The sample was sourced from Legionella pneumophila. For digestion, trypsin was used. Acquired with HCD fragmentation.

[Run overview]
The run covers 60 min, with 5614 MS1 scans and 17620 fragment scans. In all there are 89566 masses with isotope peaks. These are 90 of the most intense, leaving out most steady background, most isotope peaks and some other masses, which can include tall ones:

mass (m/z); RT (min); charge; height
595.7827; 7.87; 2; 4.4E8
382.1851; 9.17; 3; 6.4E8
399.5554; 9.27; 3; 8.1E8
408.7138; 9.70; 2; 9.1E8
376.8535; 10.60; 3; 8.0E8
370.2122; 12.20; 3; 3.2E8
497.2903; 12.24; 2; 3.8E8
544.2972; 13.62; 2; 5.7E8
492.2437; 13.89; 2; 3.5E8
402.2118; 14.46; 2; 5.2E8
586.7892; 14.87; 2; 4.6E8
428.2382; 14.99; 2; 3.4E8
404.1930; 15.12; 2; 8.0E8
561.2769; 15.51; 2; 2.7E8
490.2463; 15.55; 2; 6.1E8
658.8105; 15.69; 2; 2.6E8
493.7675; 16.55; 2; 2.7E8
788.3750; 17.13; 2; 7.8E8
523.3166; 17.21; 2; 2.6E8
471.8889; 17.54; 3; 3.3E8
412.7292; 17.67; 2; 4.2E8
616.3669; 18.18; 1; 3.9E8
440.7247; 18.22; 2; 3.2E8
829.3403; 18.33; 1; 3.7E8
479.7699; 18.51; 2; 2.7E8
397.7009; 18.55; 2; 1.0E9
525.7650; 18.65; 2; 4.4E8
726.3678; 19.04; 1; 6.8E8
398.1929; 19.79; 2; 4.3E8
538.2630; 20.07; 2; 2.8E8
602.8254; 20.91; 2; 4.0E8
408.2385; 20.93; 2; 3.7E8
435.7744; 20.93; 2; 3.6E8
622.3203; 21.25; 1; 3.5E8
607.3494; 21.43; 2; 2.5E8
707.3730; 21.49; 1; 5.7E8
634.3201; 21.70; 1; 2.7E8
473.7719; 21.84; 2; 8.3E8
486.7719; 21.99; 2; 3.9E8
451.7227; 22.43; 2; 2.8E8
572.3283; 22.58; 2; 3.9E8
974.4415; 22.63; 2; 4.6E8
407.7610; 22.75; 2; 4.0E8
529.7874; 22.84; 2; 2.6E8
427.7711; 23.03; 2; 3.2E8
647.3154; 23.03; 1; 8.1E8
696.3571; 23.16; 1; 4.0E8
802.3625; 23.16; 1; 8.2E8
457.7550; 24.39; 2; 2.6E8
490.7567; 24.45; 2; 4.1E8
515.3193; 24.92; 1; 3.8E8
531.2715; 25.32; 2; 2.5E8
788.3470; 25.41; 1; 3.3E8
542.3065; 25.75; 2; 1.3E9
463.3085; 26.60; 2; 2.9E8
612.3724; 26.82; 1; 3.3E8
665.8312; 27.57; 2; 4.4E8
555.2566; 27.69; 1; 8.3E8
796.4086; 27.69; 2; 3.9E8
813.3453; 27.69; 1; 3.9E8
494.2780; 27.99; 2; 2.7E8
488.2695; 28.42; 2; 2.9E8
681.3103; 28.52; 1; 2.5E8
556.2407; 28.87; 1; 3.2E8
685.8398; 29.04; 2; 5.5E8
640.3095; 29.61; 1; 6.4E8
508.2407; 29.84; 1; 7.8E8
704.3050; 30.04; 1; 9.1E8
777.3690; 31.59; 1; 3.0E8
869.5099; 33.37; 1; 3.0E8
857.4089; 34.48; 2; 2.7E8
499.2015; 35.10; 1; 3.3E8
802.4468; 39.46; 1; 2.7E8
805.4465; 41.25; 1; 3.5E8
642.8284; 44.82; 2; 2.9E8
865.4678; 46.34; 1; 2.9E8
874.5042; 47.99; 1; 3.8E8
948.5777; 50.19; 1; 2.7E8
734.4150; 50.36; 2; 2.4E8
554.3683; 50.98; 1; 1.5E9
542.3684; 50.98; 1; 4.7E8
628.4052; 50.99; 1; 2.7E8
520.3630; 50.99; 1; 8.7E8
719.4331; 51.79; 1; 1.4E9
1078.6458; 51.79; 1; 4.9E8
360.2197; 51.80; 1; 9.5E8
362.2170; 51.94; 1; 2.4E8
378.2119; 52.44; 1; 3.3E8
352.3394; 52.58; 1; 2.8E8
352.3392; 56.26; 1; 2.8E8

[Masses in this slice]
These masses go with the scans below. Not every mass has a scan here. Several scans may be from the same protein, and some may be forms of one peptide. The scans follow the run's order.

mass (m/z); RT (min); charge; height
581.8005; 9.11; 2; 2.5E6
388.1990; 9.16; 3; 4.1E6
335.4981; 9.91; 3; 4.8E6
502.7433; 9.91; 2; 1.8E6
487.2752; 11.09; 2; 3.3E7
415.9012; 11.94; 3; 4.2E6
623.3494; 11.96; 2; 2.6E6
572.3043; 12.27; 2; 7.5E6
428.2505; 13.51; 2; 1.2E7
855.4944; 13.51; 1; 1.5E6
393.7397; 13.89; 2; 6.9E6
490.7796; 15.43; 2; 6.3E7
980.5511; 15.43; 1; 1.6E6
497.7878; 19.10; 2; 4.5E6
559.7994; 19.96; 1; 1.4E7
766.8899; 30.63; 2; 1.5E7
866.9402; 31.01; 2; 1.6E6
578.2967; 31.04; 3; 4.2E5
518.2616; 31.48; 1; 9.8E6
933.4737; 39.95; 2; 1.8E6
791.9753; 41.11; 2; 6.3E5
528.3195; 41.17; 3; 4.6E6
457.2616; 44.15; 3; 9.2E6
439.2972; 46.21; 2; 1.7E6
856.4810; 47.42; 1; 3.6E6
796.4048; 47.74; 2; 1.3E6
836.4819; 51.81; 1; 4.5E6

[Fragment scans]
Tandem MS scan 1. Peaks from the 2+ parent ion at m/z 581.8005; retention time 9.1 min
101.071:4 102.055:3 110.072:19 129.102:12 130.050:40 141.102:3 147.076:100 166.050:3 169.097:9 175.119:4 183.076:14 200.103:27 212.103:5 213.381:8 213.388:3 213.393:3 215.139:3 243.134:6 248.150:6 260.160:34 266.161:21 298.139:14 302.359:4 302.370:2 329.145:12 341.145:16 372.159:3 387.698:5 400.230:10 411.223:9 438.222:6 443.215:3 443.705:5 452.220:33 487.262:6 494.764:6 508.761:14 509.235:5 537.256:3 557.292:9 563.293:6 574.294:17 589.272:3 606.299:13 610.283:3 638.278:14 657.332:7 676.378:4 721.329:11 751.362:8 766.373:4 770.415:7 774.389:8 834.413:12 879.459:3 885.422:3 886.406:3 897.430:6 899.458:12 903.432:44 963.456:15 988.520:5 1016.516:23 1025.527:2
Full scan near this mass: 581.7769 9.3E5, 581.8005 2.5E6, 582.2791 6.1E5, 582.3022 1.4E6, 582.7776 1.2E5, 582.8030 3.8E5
Identified fragments: 101.071 is imm Q, 102.055 is imm E, 110.072 is imm H, 130.050 is y_1-NH3, 141.102 is int(PA-CO), 147.076 is y_1, 169.097 is int(PA), 212.103 is int(PN), 243.134 is y_2-NH3, 248.150 is b_2-H2O, 260.160 is y_2, 266.161 is b_2, 298.139 is int(EPA), 341.145 is int(PNE), 387.698 is b_7++, 411.223 is int(PAEI), 443.215 is y_4-NH3, 443.705 is b_8-NH3++, 452.220 is b_8++, 508.761 is b_9++, 509.235 is int(PNEPA), 557.292 is y_5, 589.272 is b_5-NH3, 606.299 is b_5, 638.278 is int(PNEPAE), 774.389 is b_7, 885.422 is b_8-H2O, 886.406 is b_8-NH3, 897.430 is y_8, 903.432 is b_8, 988.520 is a_9, 1016.516 is b_9, 1025.527 is y_9
Best candidate: HKPNEPAEIQ (confidence 0.90)
From: Multidrug resistance protein (lpg0720, Q5ZXL1)

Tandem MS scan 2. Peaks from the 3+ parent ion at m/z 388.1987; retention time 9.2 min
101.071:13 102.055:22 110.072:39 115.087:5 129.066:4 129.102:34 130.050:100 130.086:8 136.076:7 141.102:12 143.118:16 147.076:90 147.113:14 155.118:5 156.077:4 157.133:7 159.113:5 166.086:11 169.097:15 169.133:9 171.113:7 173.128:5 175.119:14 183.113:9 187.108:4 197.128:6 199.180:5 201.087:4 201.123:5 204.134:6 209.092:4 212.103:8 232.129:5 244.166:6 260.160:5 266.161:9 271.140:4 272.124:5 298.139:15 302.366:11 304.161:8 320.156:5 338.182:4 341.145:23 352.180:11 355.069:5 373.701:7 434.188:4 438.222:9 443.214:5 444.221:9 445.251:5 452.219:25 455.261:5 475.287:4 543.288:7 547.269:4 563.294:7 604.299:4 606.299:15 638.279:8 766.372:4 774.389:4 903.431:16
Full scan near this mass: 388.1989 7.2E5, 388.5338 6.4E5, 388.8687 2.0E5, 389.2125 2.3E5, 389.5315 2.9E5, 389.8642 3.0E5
The same neutral mass as scan 1, in a different charge state and at about the same time. The peaks in common include that scan's b_2, b_5, b_7, b_8, b_8++, y_1 and y_2.
Identified fragments: 101.071 is imm Q, 102.055 is imm E, 110.072 is imm H, 129.066 is y_1-H2O, 130.050 is y_1-NH3, 141.102 is int(PA-CO), 147.076 is y_1, 169.097 is int(PA), 201.087 is int(AE), 212.103 is int(PN), 260.160 is y_2, 266.161 is b_2, 298.139 is int(EPA), 341.145 is int(PNE), 352.180 is b_6++, 443.214 is y_4-NH3, 452.219 is b_8++, 606.299 is b_5, 638.279 is int(PNEPAE), 774.389 is b_7, 903.431 is b_8
Best candidate: HKPNEPAEIQ (confidence 0.98)
From: Multidrug resistance protein (lpg0720, Q5ZXL1)

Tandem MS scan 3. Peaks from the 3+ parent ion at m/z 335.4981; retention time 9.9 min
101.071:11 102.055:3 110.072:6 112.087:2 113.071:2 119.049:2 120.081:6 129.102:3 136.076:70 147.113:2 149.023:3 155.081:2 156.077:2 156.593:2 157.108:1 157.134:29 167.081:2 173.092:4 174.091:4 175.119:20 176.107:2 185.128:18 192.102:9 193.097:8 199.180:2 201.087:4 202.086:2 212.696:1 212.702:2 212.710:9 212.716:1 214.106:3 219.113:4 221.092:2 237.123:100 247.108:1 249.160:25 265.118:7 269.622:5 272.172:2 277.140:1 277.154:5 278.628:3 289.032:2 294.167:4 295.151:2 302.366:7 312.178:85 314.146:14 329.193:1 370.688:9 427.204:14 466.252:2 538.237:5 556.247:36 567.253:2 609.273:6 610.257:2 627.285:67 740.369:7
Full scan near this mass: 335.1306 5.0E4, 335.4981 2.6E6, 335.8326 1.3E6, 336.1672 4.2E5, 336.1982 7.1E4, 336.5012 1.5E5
Identified fragments: 102.055 is imm E, 110.072 is imm H, 112.087 is imm R-NH3, 136.076 is imm Y, 156.593 is y_2++, 157.108 is y_1-H2O, 157.134 is int(LA-CO), 173.092 is int(AE-CO), 175.119 is y_1, 185.128 is int(LA), 201.087 is int(AE), 214.106 is y_3++, 237.123 is a_2, 247.108 is b_2-H2O, 249.160 is int(YL-CO), 265.118 is b_2, 269.622 is y_4-H2O++, 277.154 is int(YL), 278.628 is y_4++, 294.167 is y_2-H2O, 295.151 is y_2-NH3, 312.178 is y_2, 314.146 is y_5++, 370.688 is y_6++, 427.204 is y_3, 538.237 is y_4-H2O, 556.247 is y_4, 609.273 is y_5-H2O, 610.257 is y_5-NH3, 627.285 is y_5, 740.369 is y_6
Best candidate: TYLAEDHR (confidence 0.99)
From: Multidrug resistance protein (lpg0720, Q5ZXL1)

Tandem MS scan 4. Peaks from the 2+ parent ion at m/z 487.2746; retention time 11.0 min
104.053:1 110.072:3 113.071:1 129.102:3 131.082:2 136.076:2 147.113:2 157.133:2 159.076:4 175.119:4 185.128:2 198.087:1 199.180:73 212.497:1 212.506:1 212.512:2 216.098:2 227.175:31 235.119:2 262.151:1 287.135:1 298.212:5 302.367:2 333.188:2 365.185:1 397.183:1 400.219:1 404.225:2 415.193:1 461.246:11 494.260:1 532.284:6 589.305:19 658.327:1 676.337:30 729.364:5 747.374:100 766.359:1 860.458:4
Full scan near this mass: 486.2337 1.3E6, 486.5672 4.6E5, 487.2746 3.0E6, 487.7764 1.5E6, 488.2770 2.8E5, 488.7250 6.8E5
Identified fragments: 131.082 is int(AS-CO), 157.133 is int(IA-CO), 159.076 is int(AS), 175.119 is y_1, 185.128 is int(IA), 198.087 is int(ASG-H2O), 199.180 is a_2, 216.098 is int(ASG), 227.175 is b_2, 262.151 is y_2, 287.135 is int(ASGA), 298.212 is b_3, 333.188 is y_3, 365.185 is y_9-H2O++, 404.225 is y_4, 461.246 is y_5, 532.284 is y_6, 589.305 is y_7, 658.327 is y_8-H2O, 676.337 is y_8, 729.364 is y_9-H2O, 747.374 is y_9, 860.458 is y_10
Best candidate: LIASGAGAASR (confidence 0.99)
From: Multidrug resistance protein (lpg0720, Q5ZXL1)

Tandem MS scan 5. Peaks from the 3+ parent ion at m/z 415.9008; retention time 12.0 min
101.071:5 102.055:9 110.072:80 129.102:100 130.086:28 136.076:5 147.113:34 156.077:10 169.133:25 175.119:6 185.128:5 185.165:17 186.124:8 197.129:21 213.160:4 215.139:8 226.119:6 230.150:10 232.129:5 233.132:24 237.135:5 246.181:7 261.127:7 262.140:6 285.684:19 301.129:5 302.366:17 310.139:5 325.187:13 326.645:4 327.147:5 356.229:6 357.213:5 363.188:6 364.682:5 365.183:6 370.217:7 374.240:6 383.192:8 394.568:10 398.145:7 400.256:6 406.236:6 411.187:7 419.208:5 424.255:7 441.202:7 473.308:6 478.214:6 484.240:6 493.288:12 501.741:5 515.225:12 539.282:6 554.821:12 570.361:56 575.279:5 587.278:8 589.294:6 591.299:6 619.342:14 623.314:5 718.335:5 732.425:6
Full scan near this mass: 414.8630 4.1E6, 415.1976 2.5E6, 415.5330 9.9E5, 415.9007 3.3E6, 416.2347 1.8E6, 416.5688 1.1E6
Identified fragments: 101.071 is imm Q, 102.055 is imm E, 129.102 is y_1-H2O, 130.086 is y_1-NH3, 147.113 is y_1, 197.129 is b_2-CH4SO, 233.132 is a_2, 246.181 is y_2, 261.127 is b_2, 285.684 is y_5++, 325.187 is int(PVQ), 356.229 is y_3-H2O, 357.213 is y_3-NH3, 374.240 is y_3, 383.192 is b_4-CH4SO, 394.568 is precursor-CH4SO+++, 400.256 is y_7++, 424.255 is int(PVQV), 473.308 is y_4, 484.240 is b_5-CH4SO, 493.288 is y_9++, 570.361 is y_5
Best candidate: M[+15.9949]LGETKPVQVK (confidence 0.99)
From: Iron-sulfur cluster carrier protein (apbC, A0A2S6F6H7)

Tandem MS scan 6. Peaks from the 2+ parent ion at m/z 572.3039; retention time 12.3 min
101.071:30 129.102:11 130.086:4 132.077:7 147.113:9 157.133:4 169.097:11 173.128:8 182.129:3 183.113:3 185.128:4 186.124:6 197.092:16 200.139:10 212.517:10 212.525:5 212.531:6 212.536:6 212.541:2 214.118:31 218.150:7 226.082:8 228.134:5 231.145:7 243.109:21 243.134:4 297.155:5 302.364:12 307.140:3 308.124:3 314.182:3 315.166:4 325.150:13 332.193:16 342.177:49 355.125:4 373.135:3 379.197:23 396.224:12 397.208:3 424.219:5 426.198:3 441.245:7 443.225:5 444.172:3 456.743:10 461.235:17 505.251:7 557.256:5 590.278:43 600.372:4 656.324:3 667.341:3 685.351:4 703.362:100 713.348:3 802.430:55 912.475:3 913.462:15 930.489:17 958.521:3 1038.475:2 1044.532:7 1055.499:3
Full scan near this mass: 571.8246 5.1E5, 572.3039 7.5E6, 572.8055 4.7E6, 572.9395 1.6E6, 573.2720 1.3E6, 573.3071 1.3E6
Identified fragments: 101.071 is imm Q, 129.102 is y_1-H2O, 130.086 is y_1-NH3, 147.113 is y_1, 186.124 is a_2, 197.092 is b_2-NH3, 200.139 is y_2-H2O, 214.118 is b_2, 218.150 is y_2, 228.134 is int(QV), 243.109 is int(NQ), 243.134 is int(IE), 314.182 is a_3, 315.166 is y_3-NH3, 325.150 is b_3-NH3, 332.193 is y_3, 342.177 is b_3, 355.125 is int(EEN-H2O), 373.135 is int(EEN), 424.219 is b_4-NH3, 441.245 is b_4, 443.225 is y_4-H2O, 444.172 is int(EENA), 456.743 is y_8-H2O++, 461.235 is y_4, 590.278 is y_5, 685.351 is y_6-H2O, 703.362 is y_6, 802.430 is y_7, 912.475 is y_8-H2O, 913.462 is y_8-NH3, 930.489 is y_8, 1044.532 is y_9
Best candidate: VNQVIEENAK (confidence 0.99)
From: 2,3,4,5-tetrahydropyridine-2,6-carboxylate N-succinyltransferase (NCTC12000_02366, A0A378KF00)

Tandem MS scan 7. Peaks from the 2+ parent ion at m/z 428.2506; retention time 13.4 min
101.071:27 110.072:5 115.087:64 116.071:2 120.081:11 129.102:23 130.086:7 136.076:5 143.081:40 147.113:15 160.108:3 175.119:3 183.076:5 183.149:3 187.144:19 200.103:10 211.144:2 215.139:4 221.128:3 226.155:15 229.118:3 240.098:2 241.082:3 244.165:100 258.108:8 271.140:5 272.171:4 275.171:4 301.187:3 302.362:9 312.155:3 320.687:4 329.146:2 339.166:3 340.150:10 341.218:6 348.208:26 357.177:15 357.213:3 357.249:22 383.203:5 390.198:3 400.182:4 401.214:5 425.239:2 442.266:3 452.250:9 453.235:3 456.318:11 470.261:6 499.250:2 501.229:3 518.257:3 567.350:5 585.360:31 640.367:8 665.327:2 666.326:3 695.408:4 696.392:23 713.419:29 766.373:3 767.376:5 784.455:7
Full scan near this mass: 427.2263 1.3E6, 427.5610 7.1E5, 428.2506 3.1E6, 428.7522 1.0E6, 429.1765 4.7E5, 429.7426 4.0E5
Identified fragments: 101.071 is imm Q, 115.087 is a_2, 129.102 is y_1-H2O, 130.086 is y_1-NH3, 143.081 is b_2, 147.113 is y_1, 183.149 is int(LP-CO), 200.103 is int(AQ), 211.144 is int(LP), 226.155 is y_2-H2O, 229.118 is int(EV), 240.098 is int(QE-H2O), 244.165 is y_2, 258.108 is int(QE), 271.140 is b_3, 329.146 is int(AQE), 339.166 is int(QEV-H2O), 348.208 is y_6-H2O++, 357.177 is int(QEV), 357.213 is y_6++, 357.249 is y_3, 400.182 is b_4, 456.318 is y_4, 470.261 is int(QEVL), 499.250 is b_5, 567.350 is y_5-H2O, 585.360 is y_5, 695.408 is y_6-H2O, 696.392 is y_6-NH3, 713.419 is y_6, 784.455 is y_7
Best candidate: AAQEVLPK (confidence 0.99)
From: Multidrug resistance protein (lpg0720, Q5ZXL1)

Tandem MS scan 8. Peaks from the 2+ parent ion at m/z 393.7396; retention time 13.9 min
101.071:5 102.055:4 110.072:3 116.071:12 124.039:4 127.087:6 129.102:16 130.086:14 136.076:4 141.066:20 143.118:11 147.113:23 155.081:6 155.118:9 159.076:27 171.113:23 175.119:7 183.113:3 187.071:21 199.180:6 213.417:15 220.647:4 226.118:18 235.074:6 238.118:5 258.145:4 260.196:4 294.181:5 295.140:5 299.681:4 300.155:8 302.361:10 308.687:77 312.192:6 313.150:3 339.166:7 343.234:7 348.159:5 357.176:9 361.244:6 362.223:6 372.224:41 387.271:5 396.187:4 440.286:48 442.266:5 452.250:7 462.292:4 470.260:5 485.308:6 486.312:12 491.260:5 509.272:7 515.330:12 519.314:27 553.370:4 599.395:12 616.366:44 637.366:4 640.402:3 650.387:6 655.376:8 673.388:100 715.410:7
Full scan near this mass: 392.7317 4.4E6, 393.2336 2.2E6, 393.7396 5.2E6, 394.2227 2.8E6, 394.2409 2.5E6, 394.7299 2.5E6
Identified fragments: 127.087 is int(GP-CO), 129.102 is y_1-H2O, 130.086 is y_1-NH3, 141.066 is int(GT-H2O), 143.118 is a_2, 147.113 is y_1, 155.081 is int(GP), 159.076 is int(GT), 171.113 is b_2, 260.196 is y_2, 299.681 is y_6-H2O++, 308.687 is y_6++, 313.150 is int(GPGT), 343.234 is y_3-H2O, 357.176 is int(PGTT), 361.244 is y_3, 462.292 is y_4, 470.260 is int(PGTTI), 509.272 is b_6-H2O, 519.314 is y_5, 616.366 is y_6, 655.376 is y_7-H2O, 673.388 is y_7
Best candidate: IGPGTTIK (confidence 0.99)
From: 2,3,4,5-tetrahydropyridine-2,6-carboxylate N-succinyltransferase (NCTC12000_02366, A0A378KF00)

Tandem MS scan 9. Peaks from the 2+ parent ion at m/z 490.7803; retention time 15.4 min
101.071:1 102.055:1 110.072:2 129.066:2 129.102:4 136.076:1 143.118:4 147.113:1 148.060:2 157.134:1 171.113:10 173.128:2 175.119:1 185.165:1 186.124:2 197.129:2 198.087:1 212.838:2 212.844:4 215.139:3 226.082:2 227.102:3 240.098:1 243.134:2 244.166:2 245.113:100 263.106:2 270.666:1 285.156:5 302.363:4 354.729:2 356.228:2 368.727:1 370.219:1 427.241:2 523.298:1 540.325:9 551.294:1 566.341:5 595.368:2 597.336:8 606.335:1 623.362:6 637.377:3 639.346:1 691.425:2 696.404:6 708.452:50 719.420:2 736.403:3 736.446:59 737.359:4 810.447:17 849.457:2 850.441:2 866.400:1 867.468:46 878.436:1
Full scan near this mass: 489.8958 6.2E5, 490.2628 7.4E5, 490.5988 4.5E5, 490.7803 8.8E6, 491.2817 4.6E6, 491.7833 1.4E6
Identified fragments: 102.055 is imm E, 143.118 is a_2, 148.060 is y_1, 171.113 is b_2, 197.129 is int(PV), 227.102 is y_2-H2O, 245.113 is y_2, 270.666 is b_5++, 285.156 is b_3, 368.727 is b_7++, 370.219 is int(NVR), 427.241 is int(GNVR), 523.298 is b_5-NH3, 540.325 is b_5, 597.336 is y_5, 637.377 is b_6, 696.404 is y_6, 708.452 is a_7, 719.420 is b_7-NH3, 736.446 is b_7, 810.447 is y_7, 849.457 is y_8-H2O, 850.441 is y_8-NH3, 867.468 is y_8
Best candidate: IGNVRPVPE (confidence 0.99)
From: 2,3,4,5-tetrahydropyridine-2,6-carboxylate N-succinyltransferase (NCTC12000_02366, A0A378KF00)

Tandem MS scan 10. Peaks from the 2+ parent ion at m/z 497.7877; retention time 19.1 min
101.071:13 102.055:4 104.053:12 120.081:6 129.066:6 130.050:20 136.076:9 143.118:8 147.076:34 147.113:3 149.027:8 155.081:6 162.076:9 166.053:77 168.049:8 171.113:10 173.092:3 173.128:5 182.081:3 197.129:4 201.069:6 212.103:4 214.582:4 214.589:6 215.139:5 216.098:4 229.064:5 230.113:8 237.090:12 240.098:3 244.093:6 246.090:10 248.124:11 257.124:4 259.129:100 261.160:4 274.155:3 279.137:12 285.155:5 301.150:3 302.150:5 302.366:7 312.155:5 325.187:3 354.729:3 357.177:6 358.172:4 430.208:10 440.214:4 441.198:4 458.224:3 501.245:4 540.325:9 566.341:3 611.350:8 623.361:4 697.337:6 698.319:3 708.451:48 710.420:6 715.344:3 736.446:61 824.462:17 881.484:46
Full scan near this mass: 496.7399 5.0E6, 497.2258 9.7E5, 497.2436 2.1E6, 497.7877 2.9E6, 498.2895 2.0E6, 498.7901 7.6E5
Relative to scan 9, the neutral mass is about 14.01 Da heavier. Shared peaks include scan 9's b_2, b_3, b_5 and b_7. Shifted by that mass: scan 9's y_1 to 162.076, y_2 to 259.129, y_5 to 611.350, y_6 to 710.420, y_7 to 824.462.
Identified fragments: 143.118 is a_2, 162.076 is y_1, 171.113 is b_2, 259.129 is y_2, 285.155 is b_3, 540.325 is b_5, 611.350 is y_5, 708.451 is a_7, 710.420 is y_6, 736.446 is b_7, 824.462 is y_7, 881.484 is y_8
Best candidate: IGNVRPVPE[+14.0157] (confidence 0.90)
From: 2,3,4,5-tetrahydropyridine-2,6-carboxylate N-succinyltransferase (NCTC12000_02366, A0A378KF00)

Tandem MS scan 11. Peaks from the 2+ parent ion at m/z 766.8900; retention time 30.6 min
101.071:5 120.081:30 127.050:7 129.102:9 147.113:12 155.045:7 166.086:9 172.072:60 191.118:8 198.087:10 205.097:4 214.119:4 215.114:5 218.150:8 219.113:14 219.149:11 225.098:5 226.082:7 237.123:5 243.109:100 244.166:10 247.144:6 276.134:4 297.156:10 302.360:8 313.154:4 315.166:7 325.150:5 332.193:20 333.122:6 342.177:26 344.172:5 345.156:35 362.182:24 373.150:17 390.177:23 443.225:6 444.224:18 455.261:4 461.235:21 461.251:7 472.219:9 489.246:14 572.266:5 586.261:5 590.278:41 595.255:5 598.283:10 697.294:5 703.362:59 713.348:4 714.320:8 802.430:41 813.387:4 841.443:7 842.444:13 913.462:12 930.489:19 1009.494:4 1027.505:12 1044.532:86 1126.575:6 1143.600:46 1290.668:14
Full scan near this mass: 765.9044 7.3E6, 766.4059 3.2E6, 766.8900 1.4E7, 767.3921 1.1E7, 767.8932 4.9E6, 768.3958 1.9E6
Relative to scan 6, the neutral mass is about 389.17 Da heavier. The peaks in common include scan 6's y_2, y_3, y_4, y_5, y_6, y_7, y_8 and y_9.
Identified fragments: 101.071 is imm Q, 120.081 is imm F, 129.102 is y_1-H2O, 147.113 is y_1, 155.045 is b_2-NH3, 172.072 is b_2, 191.118 is int(AF-CO), 214.119 is int(VN), 215.114 is a_3, 218.150 is y_2, 219.113 is int(AF), 219.149 is int(FV-CO), 225.098 is b_3-H2O, 226.082 is b_3-NH3, 243.109 is b_3, 247.144 is int(FV), 315.166 is y_3-NH3, 332.193 is y_3, 342.177 is int(VNQ), 362.182 is a_4, 373.150 is b_4-NH3, 390.177 is b_4, 443.225 is y_4-H2O, 455.261 is int(NQVI), 461.235 is y_4, 461.251 is a_5, 472.219 is b_5-NH3, 489.246 is b_5, 572.266 is y_5-H2O, 586.261 is b_6-NH3, 590.278 is y_5, 703.362 is y_6, 714.320 is b_7-NH3, 802.430 is y_7, 813.387 is b_8-NH3, 913.462 is y_8-NH3, 930.489 is y_8, 1027.505 is y_9-NH3, 1044.532 is y_9, 1126.575 is y_10-NH3, 1143.600 is y_10, 1290.668 is y_11
Best candidate: GNAFVNQVIEENAK (confidence 0.99)
From: 2,3,4,5-tetrahydropyridine-2,6-carboxylate N-succinyltransferase (NCTC12000_02366, A0A378KF00)

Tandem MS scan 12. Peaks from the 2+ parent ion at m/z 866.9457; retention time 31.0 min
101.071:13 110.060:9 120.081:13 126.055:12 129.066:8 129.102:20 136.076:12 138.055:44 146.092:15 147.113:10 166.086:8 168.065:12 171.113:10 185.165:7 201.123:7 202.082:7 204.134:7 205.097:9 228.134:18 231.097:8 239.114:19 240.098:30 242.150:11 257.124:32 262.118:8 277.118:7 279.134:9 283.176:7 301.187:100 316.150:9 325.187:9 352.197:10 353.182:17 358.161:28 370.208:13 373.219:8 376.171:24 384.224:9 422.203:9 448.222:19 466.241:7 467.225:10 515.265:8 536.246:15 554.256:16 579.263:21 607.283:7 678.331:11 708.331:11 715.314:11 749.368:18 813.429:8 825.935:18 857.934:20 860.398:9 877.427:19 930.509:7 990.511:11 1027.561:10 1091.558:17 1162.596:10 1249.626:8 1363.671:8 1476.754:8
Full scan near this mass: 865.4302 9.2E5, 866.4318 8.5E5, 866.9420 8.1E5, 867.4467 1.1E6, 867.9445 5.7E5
Identified fragments: 101.071 is a_1, 129.102 is y_1-H2O, 147.113 is y_1, 171.113 is int(AV), 202.082 is int(NS), 204.134 is y_2, 228.134 is int(LN), 239.114 is b_2-H2O, 240.098 is b_2-NH3, 242.150 is int(QL), 257.124 is b_2, 283.176 is y_3-H2O, 301.187 is y_3, 352.197 is b_3-H2O, 353.182 is b_3-NH3, 370.208 is b_3, 384.224 is y_4-CH4SO, 448.222 is y_4, 466.241 is b_4-H2O, 467.225 is b_4-NH3, 515.265 is y_5-CH4SO, 554.256 is b_5-NH3, 579.263 is y_5, 678.331 is y_6, 749.368 is y_7, 813.429 is y_8-CH4SO, 857.934 is precursor-H2O++, 860.398 is y_8-NH3, 877.427 is y_8, 990.511 is y_9, 1027.561 is y_10-CH4SO, 1091.558 is y_10, 1162.596 is y_11, 1249.626 is y_12, 1363.671 is y_13, 1476.754 is y_14
Best candidate: QQLNSATIQAVMM[+15.9949]PGK (confidence 0.85)
From: Multidrug resistance protein (lpg0720, Q5ZXL1)

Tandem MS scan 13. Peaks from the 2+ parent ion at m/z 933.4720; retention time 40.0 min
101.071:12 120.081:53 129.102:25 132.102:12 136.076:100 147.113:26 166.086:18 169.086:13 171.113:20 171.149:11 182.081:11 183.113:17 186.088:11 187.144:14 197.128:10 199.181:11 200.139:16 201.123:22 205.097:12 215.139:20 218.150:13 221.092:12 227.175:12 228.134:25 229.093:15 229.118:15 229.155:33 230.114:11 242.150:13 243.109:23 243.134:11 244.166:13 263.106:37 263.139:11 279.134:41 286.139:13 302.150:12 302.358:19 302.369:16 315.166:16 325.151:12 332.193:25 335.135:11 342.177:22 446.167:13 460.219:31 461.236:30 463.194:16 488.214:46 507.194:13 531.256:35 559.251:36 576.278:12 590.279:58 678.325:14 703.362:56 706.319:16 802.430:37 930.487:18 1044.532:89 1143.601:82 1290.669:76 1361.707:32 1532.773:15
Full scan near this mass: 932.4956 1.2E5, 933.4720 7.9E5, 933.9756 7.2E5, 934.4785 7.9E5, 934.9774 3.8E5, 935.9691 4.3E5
Compared with scan 11, the neutral mass is about 333.16 Da heavier. The peaks in common include scan 11's y_4, y_5, y_6, y_7, y_8, y_9, y_10 and y_11. Shifted by that mass: scan 11's b_3 to 576.278 (b_6 here).
Identified fragments: 101.071 is imm Q, 120.081 is imm F, 129.102 is y_1-H2O, 136.076 is imm Y, 147.113 is y_1, 171.113 is b_2, 186.088 is int(NA), 200.139 is y_2-H2O, 201.123 is y_2-NH3, 215.139 is int(IE-CO), 218.150 is y_2, 221.092 is int(GY), 228.134 is int(QV), 243.109 is int(NQ), 243.134 is int(IE), 315.166 is y_3-NH3, 332.193 is y_3, 335.135 is int(YGN), 342.177 is int(VNQ), 461.236 is y_4, 488.214 is b_5-NH3, 559.251 is b_6-NH3, 576.278 is b_6, 590.279 is y_5, 703.362 is y_6, 706.319 is b_7-NH3, 802.430 is y_7, 930.487 is y_8, 1044.532 is y_9, 1143.601 is y_10, 1290.669 is y_11, 1361.707 is y_12, 1532.773 is y_14
Best candidate: IGYGNAFVNQVIEENAK (confidence 0.99)
From: 2,3,4,5-tetrahydropyridine-2,6-carboxylate N-succinyltransferase (NCTC12000_02366, A0A378KF00)

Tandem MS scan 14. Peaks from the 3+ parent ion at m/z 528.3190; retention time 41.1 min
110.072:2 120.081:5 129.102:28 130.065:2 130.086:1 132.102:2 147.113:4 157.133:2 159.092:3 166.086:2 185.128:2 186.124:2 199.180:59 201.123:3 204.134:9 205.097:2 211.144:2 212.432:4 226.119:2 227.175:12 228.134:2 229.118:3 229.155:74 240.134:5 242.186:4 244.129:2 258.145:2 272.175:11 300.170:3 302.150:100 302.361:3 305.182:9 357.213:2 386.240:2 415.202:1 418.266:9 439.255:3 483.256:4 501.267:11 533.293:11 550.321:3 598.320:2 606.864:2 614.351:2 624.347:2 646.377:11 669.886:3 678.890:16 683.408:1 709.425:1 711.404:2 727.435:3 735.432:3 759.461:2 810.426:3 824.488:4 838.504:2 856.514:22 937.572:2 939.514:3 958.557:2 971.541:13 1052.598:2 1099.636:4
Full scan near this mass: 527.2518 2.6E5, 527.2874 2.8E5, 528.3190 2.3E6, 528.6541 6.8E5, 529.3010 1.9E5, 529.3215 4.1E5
Identified fragments: 129.102 is y_1-H2O, 130.086 is y_1-NH3, 147.113 is y_1, 186.124 is y_2-H2O, 199.180 is a_2, 201.123 is y_4-NH3++, 204.134 is y_2, 211.144 is int(PL), 227.175 is b_2, 229.118 is int(LD), 242.186 is int(LK), 244.129 is int(KD), 258.145 is y_5-H2O++, 305.182 is y_3, 357.213 is int(LKD), 386.240 is int(GSLK), 418.266 is y_4, 439.255 is int(DPLL), 533.293 is y_5, 550.321 is y_10++, 606.864 is y_11++, 646.377 is y_6, 669.886 is y_13-H2O++, 678.890 is y_13++, 709.425 is b_7-H2O, 727.435 is b_7, 735.432 is y_14++, 759.461 is y_7, 824.488 is b_8, 838.504 is y_8-H2O, 856.514 is y_8, 937.572 is b_9, 971.541 is y_9, 1099.636 is y_10
Best candidate: LIGSLKDPLLDLTGK (confidence 0.99)
From: Iron-sulfur cluster carrier protein (apbC, A0A2S6F6H7)

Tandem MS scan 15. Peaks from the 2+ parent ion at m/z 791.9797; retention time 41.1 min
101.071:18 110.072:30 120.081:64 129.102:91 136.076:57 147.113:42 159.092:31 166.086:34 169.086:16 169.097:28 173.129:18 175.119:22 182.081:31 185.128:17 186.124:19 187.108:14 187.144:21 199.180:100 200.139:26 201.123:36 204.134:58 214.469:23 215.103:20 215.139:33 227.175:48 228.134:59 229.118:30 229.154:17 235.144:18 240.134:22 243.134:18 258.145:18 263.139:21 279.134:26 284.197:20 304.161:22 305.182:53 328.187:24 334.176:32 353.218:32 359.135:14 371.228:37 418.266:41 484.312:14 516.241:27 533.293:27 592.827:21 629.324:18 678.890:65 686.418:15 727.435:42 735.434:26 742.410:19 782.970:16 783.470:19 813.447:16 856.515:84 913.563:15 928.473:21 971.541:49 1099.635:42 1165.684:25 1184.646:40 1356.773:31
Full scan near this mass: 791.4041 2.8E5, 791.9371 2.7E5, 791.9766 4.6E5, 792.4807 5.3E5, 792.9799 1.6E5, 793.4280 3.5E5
Same neutral mass as scan 14, in a different charge state and at about the same time. Recurring here: scan 14's y_3, y_4, y_5, y_8, y_9, y_10, y_13++ and y_14++.
Identified fragments: 129.102 is y_1-H2O, 147.113 is y_1, 173.129 is int(SL-CO), 186.124 is y_2-H2O, 187.108 is y_2-NH3, 187.144 is int(LT-CO), 199.180 is a_2, 201.123 is int(SL), 204.134 is y_2, 215.139 is int(LT), 227.175 is b_2, 229.118 is int(LD), 240.134 is int(IGS-H2O), 258.145 is int(IGS), 284.197 is b_3, 305.182 is y_3, 353.218 is b_4-H2O, 371.228 is b_4, 418.266 is y_4, 484.312 is b_5, 533.293 is y_5, 678.890 is y_13++, 727.435 is b_7, 735.434 is y_14++, 782.970 is precursor-H2O++, 783.470 is precursor-H2O++ isotope, 856.515 is y_8, 971.541 is y_9, 1099.635 is y_10, 1165.684 is b_11, 1356.773 is y_13
Best candidate: LIGSLKDPLLDLTGK (confidence 0.90)
From: Iron-sulfur cluster carrier protein (apbC, A0A2S6F6H7)

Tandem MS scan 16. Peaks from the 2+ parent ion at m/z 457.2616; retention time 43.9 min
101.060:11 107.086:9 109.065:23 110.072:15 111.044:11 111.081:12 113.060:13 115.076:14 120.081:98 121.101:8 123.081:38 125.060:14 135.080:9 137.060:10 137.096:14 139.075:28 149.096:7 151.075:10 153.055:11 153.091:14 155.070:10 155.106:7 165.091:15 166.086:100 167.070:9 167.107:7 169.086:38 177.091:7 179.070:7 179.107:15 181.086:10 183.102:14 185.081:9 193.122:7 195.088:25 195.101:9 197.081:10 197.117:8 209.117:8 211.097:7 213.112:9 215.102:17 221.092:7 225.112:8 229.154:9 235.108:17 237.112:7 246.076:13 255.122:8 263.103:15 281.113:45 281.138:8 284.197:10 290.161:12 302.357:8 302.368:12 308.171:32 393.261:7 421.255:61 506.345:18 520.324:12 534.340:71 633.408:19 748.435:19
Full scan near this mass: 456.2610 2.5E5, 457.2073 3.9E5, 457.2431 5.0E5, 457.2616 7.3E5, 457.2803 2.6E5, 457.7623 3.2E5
Identified fragments: 110.072 is imm H, 120.081 is imm F, 166.086 is y_1, 195.088 is b_2, 215.102 is int(VD), 263.103 is y_2-H2O, 281.113 is y_2, 284.197 is int(GIL), 290.161 is b_3-H2O, 308.171 is b_3, 393.261 is a_4, 421.255 is b_4, 506.345 is a_5, 534.340 is b_5, 633.408 is b_6, 748.435 is b_7
Best candidate: HGILIVDF (confidence 0.99)
From: Multidrug resistance protein (lpg0720, Q5ZXL1)

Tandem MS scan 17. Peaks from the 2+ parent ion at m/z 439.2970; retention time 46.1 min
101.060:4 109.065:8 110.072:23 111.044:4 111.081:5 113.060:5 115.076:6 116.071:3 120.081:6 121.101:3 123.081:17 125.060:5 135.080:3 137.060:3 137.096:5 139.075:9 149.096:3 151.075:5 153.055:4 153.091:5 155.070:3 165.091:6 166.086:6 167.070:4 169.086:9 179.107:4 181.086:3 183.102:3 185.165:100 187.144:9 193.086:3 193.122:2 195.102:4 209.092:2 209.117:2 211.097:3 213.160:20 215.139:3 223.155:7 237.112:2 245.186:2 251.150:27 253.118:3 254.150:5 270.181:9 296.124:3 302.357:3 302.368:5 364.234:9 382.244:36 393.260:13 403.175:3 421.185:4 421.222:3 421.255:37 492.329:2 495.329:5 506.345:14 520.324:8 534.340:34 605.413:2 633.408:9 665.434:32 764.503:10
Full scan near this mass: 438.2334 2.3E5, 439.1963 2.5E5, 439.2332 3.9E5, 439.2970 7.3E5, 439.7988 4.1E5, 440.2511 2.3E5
Identified fragments: 110.072 is imm H, 185.165 is a_2, 213.160 is b_2, 223.155 is int(IH-CO), 245.186 is y_2, 251.150 is int(IH), 270.181 is b_3, 364.234 is y_3-H2O, 382.244 is y_3, 421.255 is int(GLIH), 495.329 is y_4, 605.413 is a_6, 633.408 is b_6, 665.434 is y_6, 764.503 is y_7
Best candidate: IVGLIHLL (confidence 0.99)
From: 2,3,4,5-tetrahydropyridine-2,6-carboxylate N-succinyltransferase (NCTC12000_02366, A0A378KF00)

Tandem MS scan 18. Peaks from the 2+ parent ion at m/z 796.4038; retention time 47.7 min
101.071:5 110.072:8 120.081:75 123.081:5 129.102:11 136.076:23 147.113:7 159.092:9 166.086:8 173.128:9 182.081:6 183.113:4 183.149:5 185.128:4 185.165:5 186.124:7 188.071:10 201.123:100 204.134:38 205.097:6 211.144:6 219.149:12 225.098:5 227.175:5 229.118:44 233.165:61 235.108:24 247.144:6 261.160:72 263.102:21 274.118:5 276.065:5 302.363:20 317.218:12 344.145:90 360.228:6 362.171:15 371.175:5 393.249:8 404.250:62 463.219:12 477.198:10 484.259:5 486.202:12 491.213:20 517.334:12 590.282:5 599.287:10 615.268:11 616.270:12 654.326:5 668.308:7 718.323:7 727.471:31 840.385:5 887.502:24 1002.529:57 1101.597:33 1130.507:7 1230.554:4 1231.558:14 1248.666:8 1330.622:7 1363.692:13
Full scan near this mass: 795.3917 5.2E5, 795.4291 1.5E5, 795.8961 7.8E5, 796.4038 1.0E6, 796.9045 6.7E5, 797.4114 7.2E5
Identified fragments: 120.081 is imm F, 129.102 is y_1-H2O, 147.113 is y_1, 183.149 is int(PL-CO), 186.124 is y_2-H2O, 201.123 is a_2, 204.134 is y_2, 211.144 is int(PL), 219.149 is int(FV-CO), 227.175 is int(LI), 229.118 is b_2, 235.108 is int(DF-CO), 247.144 is int(FV), 263.102 is int(DF), 276.065 is int(DC[+57.0215]), 317.218 is y_3, 344.145 is b_3, 362.171 is int(DFV), 371.175 is int(C[+57.0215]PL), 404.250 is y_4, 463.219 is a_4, 477.198 is int(DFVD), 484.259 is int(C[+57.0215]PLI), 486.202 is int(DC[+57.0215]PL), 491.213 is b_4, 517.334 is y_5, 590.282 is b_5, 727.471 is y_7, 887.502 is y_8, 1002.529 is y_9, 1101.597 is y_10, 1248.666 is y_11, 1363.692 is y_12
Best candidate: DIDFVDC[+57.0215]PLISIGK (confidence 0.99)
From: 2,3,4,5-tetrahydropyridine-2,6-carboxylate N-succinyltransferase (NCTC12000_02366, A0A378KF00)

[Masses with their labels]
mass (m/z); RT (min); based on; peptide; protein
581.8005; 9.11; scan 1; HKPNEPAEIQ; Multidrug resistance protein (Q5ZXL1)
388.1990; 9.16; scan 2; HKPNEPAEIQ; Multidrug resistance protein (Q5ZXL1)
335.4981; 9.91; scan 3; TYLAEDHR; Multidrug resistance protein (Q5ZXL1)
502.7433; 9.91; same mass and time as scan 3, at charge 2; TYLAEDHR; Multidrug resistance protein (Q5ZXL1)
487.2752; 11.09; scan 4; LIASGAGAASR; Multidrug resistance protein (Q5ZXL1)
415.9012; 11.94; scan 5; M[+15.9949]LGETKPVQVK; apbC
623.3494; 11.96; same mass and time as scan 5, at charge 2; M[+15.9949]LGETKPVQVK; apbC
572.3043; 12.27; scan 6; VNQVIEENAK; 2,3,4,5-tetrahydropyridine-2,6-carboxylate N-succinyltransferase (A0A378KF00)
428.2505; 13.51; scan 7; AAQEVLPK; Multidrug resistance protein (Q5ZXL1)
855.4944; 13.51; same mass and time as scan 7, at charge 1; AAQEVLPK; Multidrug resistance protein (Q5ZXL1)
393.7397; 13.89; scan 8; IGPGTTIK; 2,3,4,5-tetrahydropyridine-2,6-carboxylate N-succinyltransferase (A0A378KF00)
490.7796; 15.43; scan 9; IGNVRPVPE; 2,3,4,5-tetrahydropyridine-2,6-carboxylate N-succinyltransferase (A0A378KF00)
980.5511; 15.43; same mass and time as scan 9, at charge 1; IGNVRPVPE; 2,3,4,5-tetrahydropyridine-2,6-carboxylate N-succinyltransferase (A0A378KF00)
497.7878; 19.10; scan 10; IGNVRPVPE[+14.0157]; 2,3,4,5-tetrahydropyridine-2,6-carboxylate N-succinyltransferase (A0A378KF00)
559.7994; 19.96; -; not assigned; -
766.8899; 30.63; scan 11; GNAFVNQVIEENAK; 2,3,4,5-tetrahydropyridine-2,6-carboxylate N-succinyltransferase (A0A378KF00)
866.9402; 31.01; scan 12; QQLNSATIQAVMM[+15.9949]PGK; Multidrug resistance protein (Q5ZXL1)
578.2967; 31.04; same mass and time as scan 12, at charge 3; QQLNSATIQAVMM[+15.9949]PGK; Multidrug resistance protein (Q5ZXL1)
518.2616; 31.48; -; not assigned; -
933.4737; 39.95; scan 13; IGYGNAFVNQVIEENAK; 2,3,4,5-tetrahydropyridine-2,6-carboxylate N-succinyltransferase (A0A378KF00)
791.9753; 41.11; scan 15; LIGSLKDPLLDLTGK; apbC
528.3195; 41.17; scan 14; LIGSLKDPLLDLTGK; apbC
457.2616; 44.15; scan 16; HGILIVDF; Multidrug resistance protein (Q5ZXL1)
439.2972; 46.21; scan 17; IVGLIHLL; 2,3,4,5-tetrahydropyridine-2,6-carboxylate N-succinyltransferase (A0A378KF00)
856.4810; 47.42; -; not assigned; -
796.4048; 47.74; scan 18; DIDFVDC[+57.0215]PLISIGK; 2,3,4,5-tetrahydropyridine-2,6-carboxylate N-succinyltransferase (A0A378KF00)
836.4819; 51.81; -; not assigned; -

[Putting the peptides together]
- Scans 1, 2, 3, 4, 7, 12 and 16: 6 peptides of Multidrug resistance protein (lpg0720, Q5ZXL1). These scans cover residues 790-805, 817-824, 912-919, 961-971 and 998-1015 of its 1015 residues.
- Scans 5, 14 and 15: 2 peptides of Iron-sulfur cluster carrier protein (apbC, A0A2S6F6H7). These scans cover residues 10-24 and 144-154 of its 357 residues.
- Scans 6, 8, 9, 10, 11, 13, 17 and 18: 7 peptides of 2,3,4,5-tetrahydropyridine-2,6-carboxylate N-succinyltransferase (NCTC12000_02366, A0A378KF00). These scans cover residues 116-123, 150-163, 202-209 and 214-239 of its 239 residues.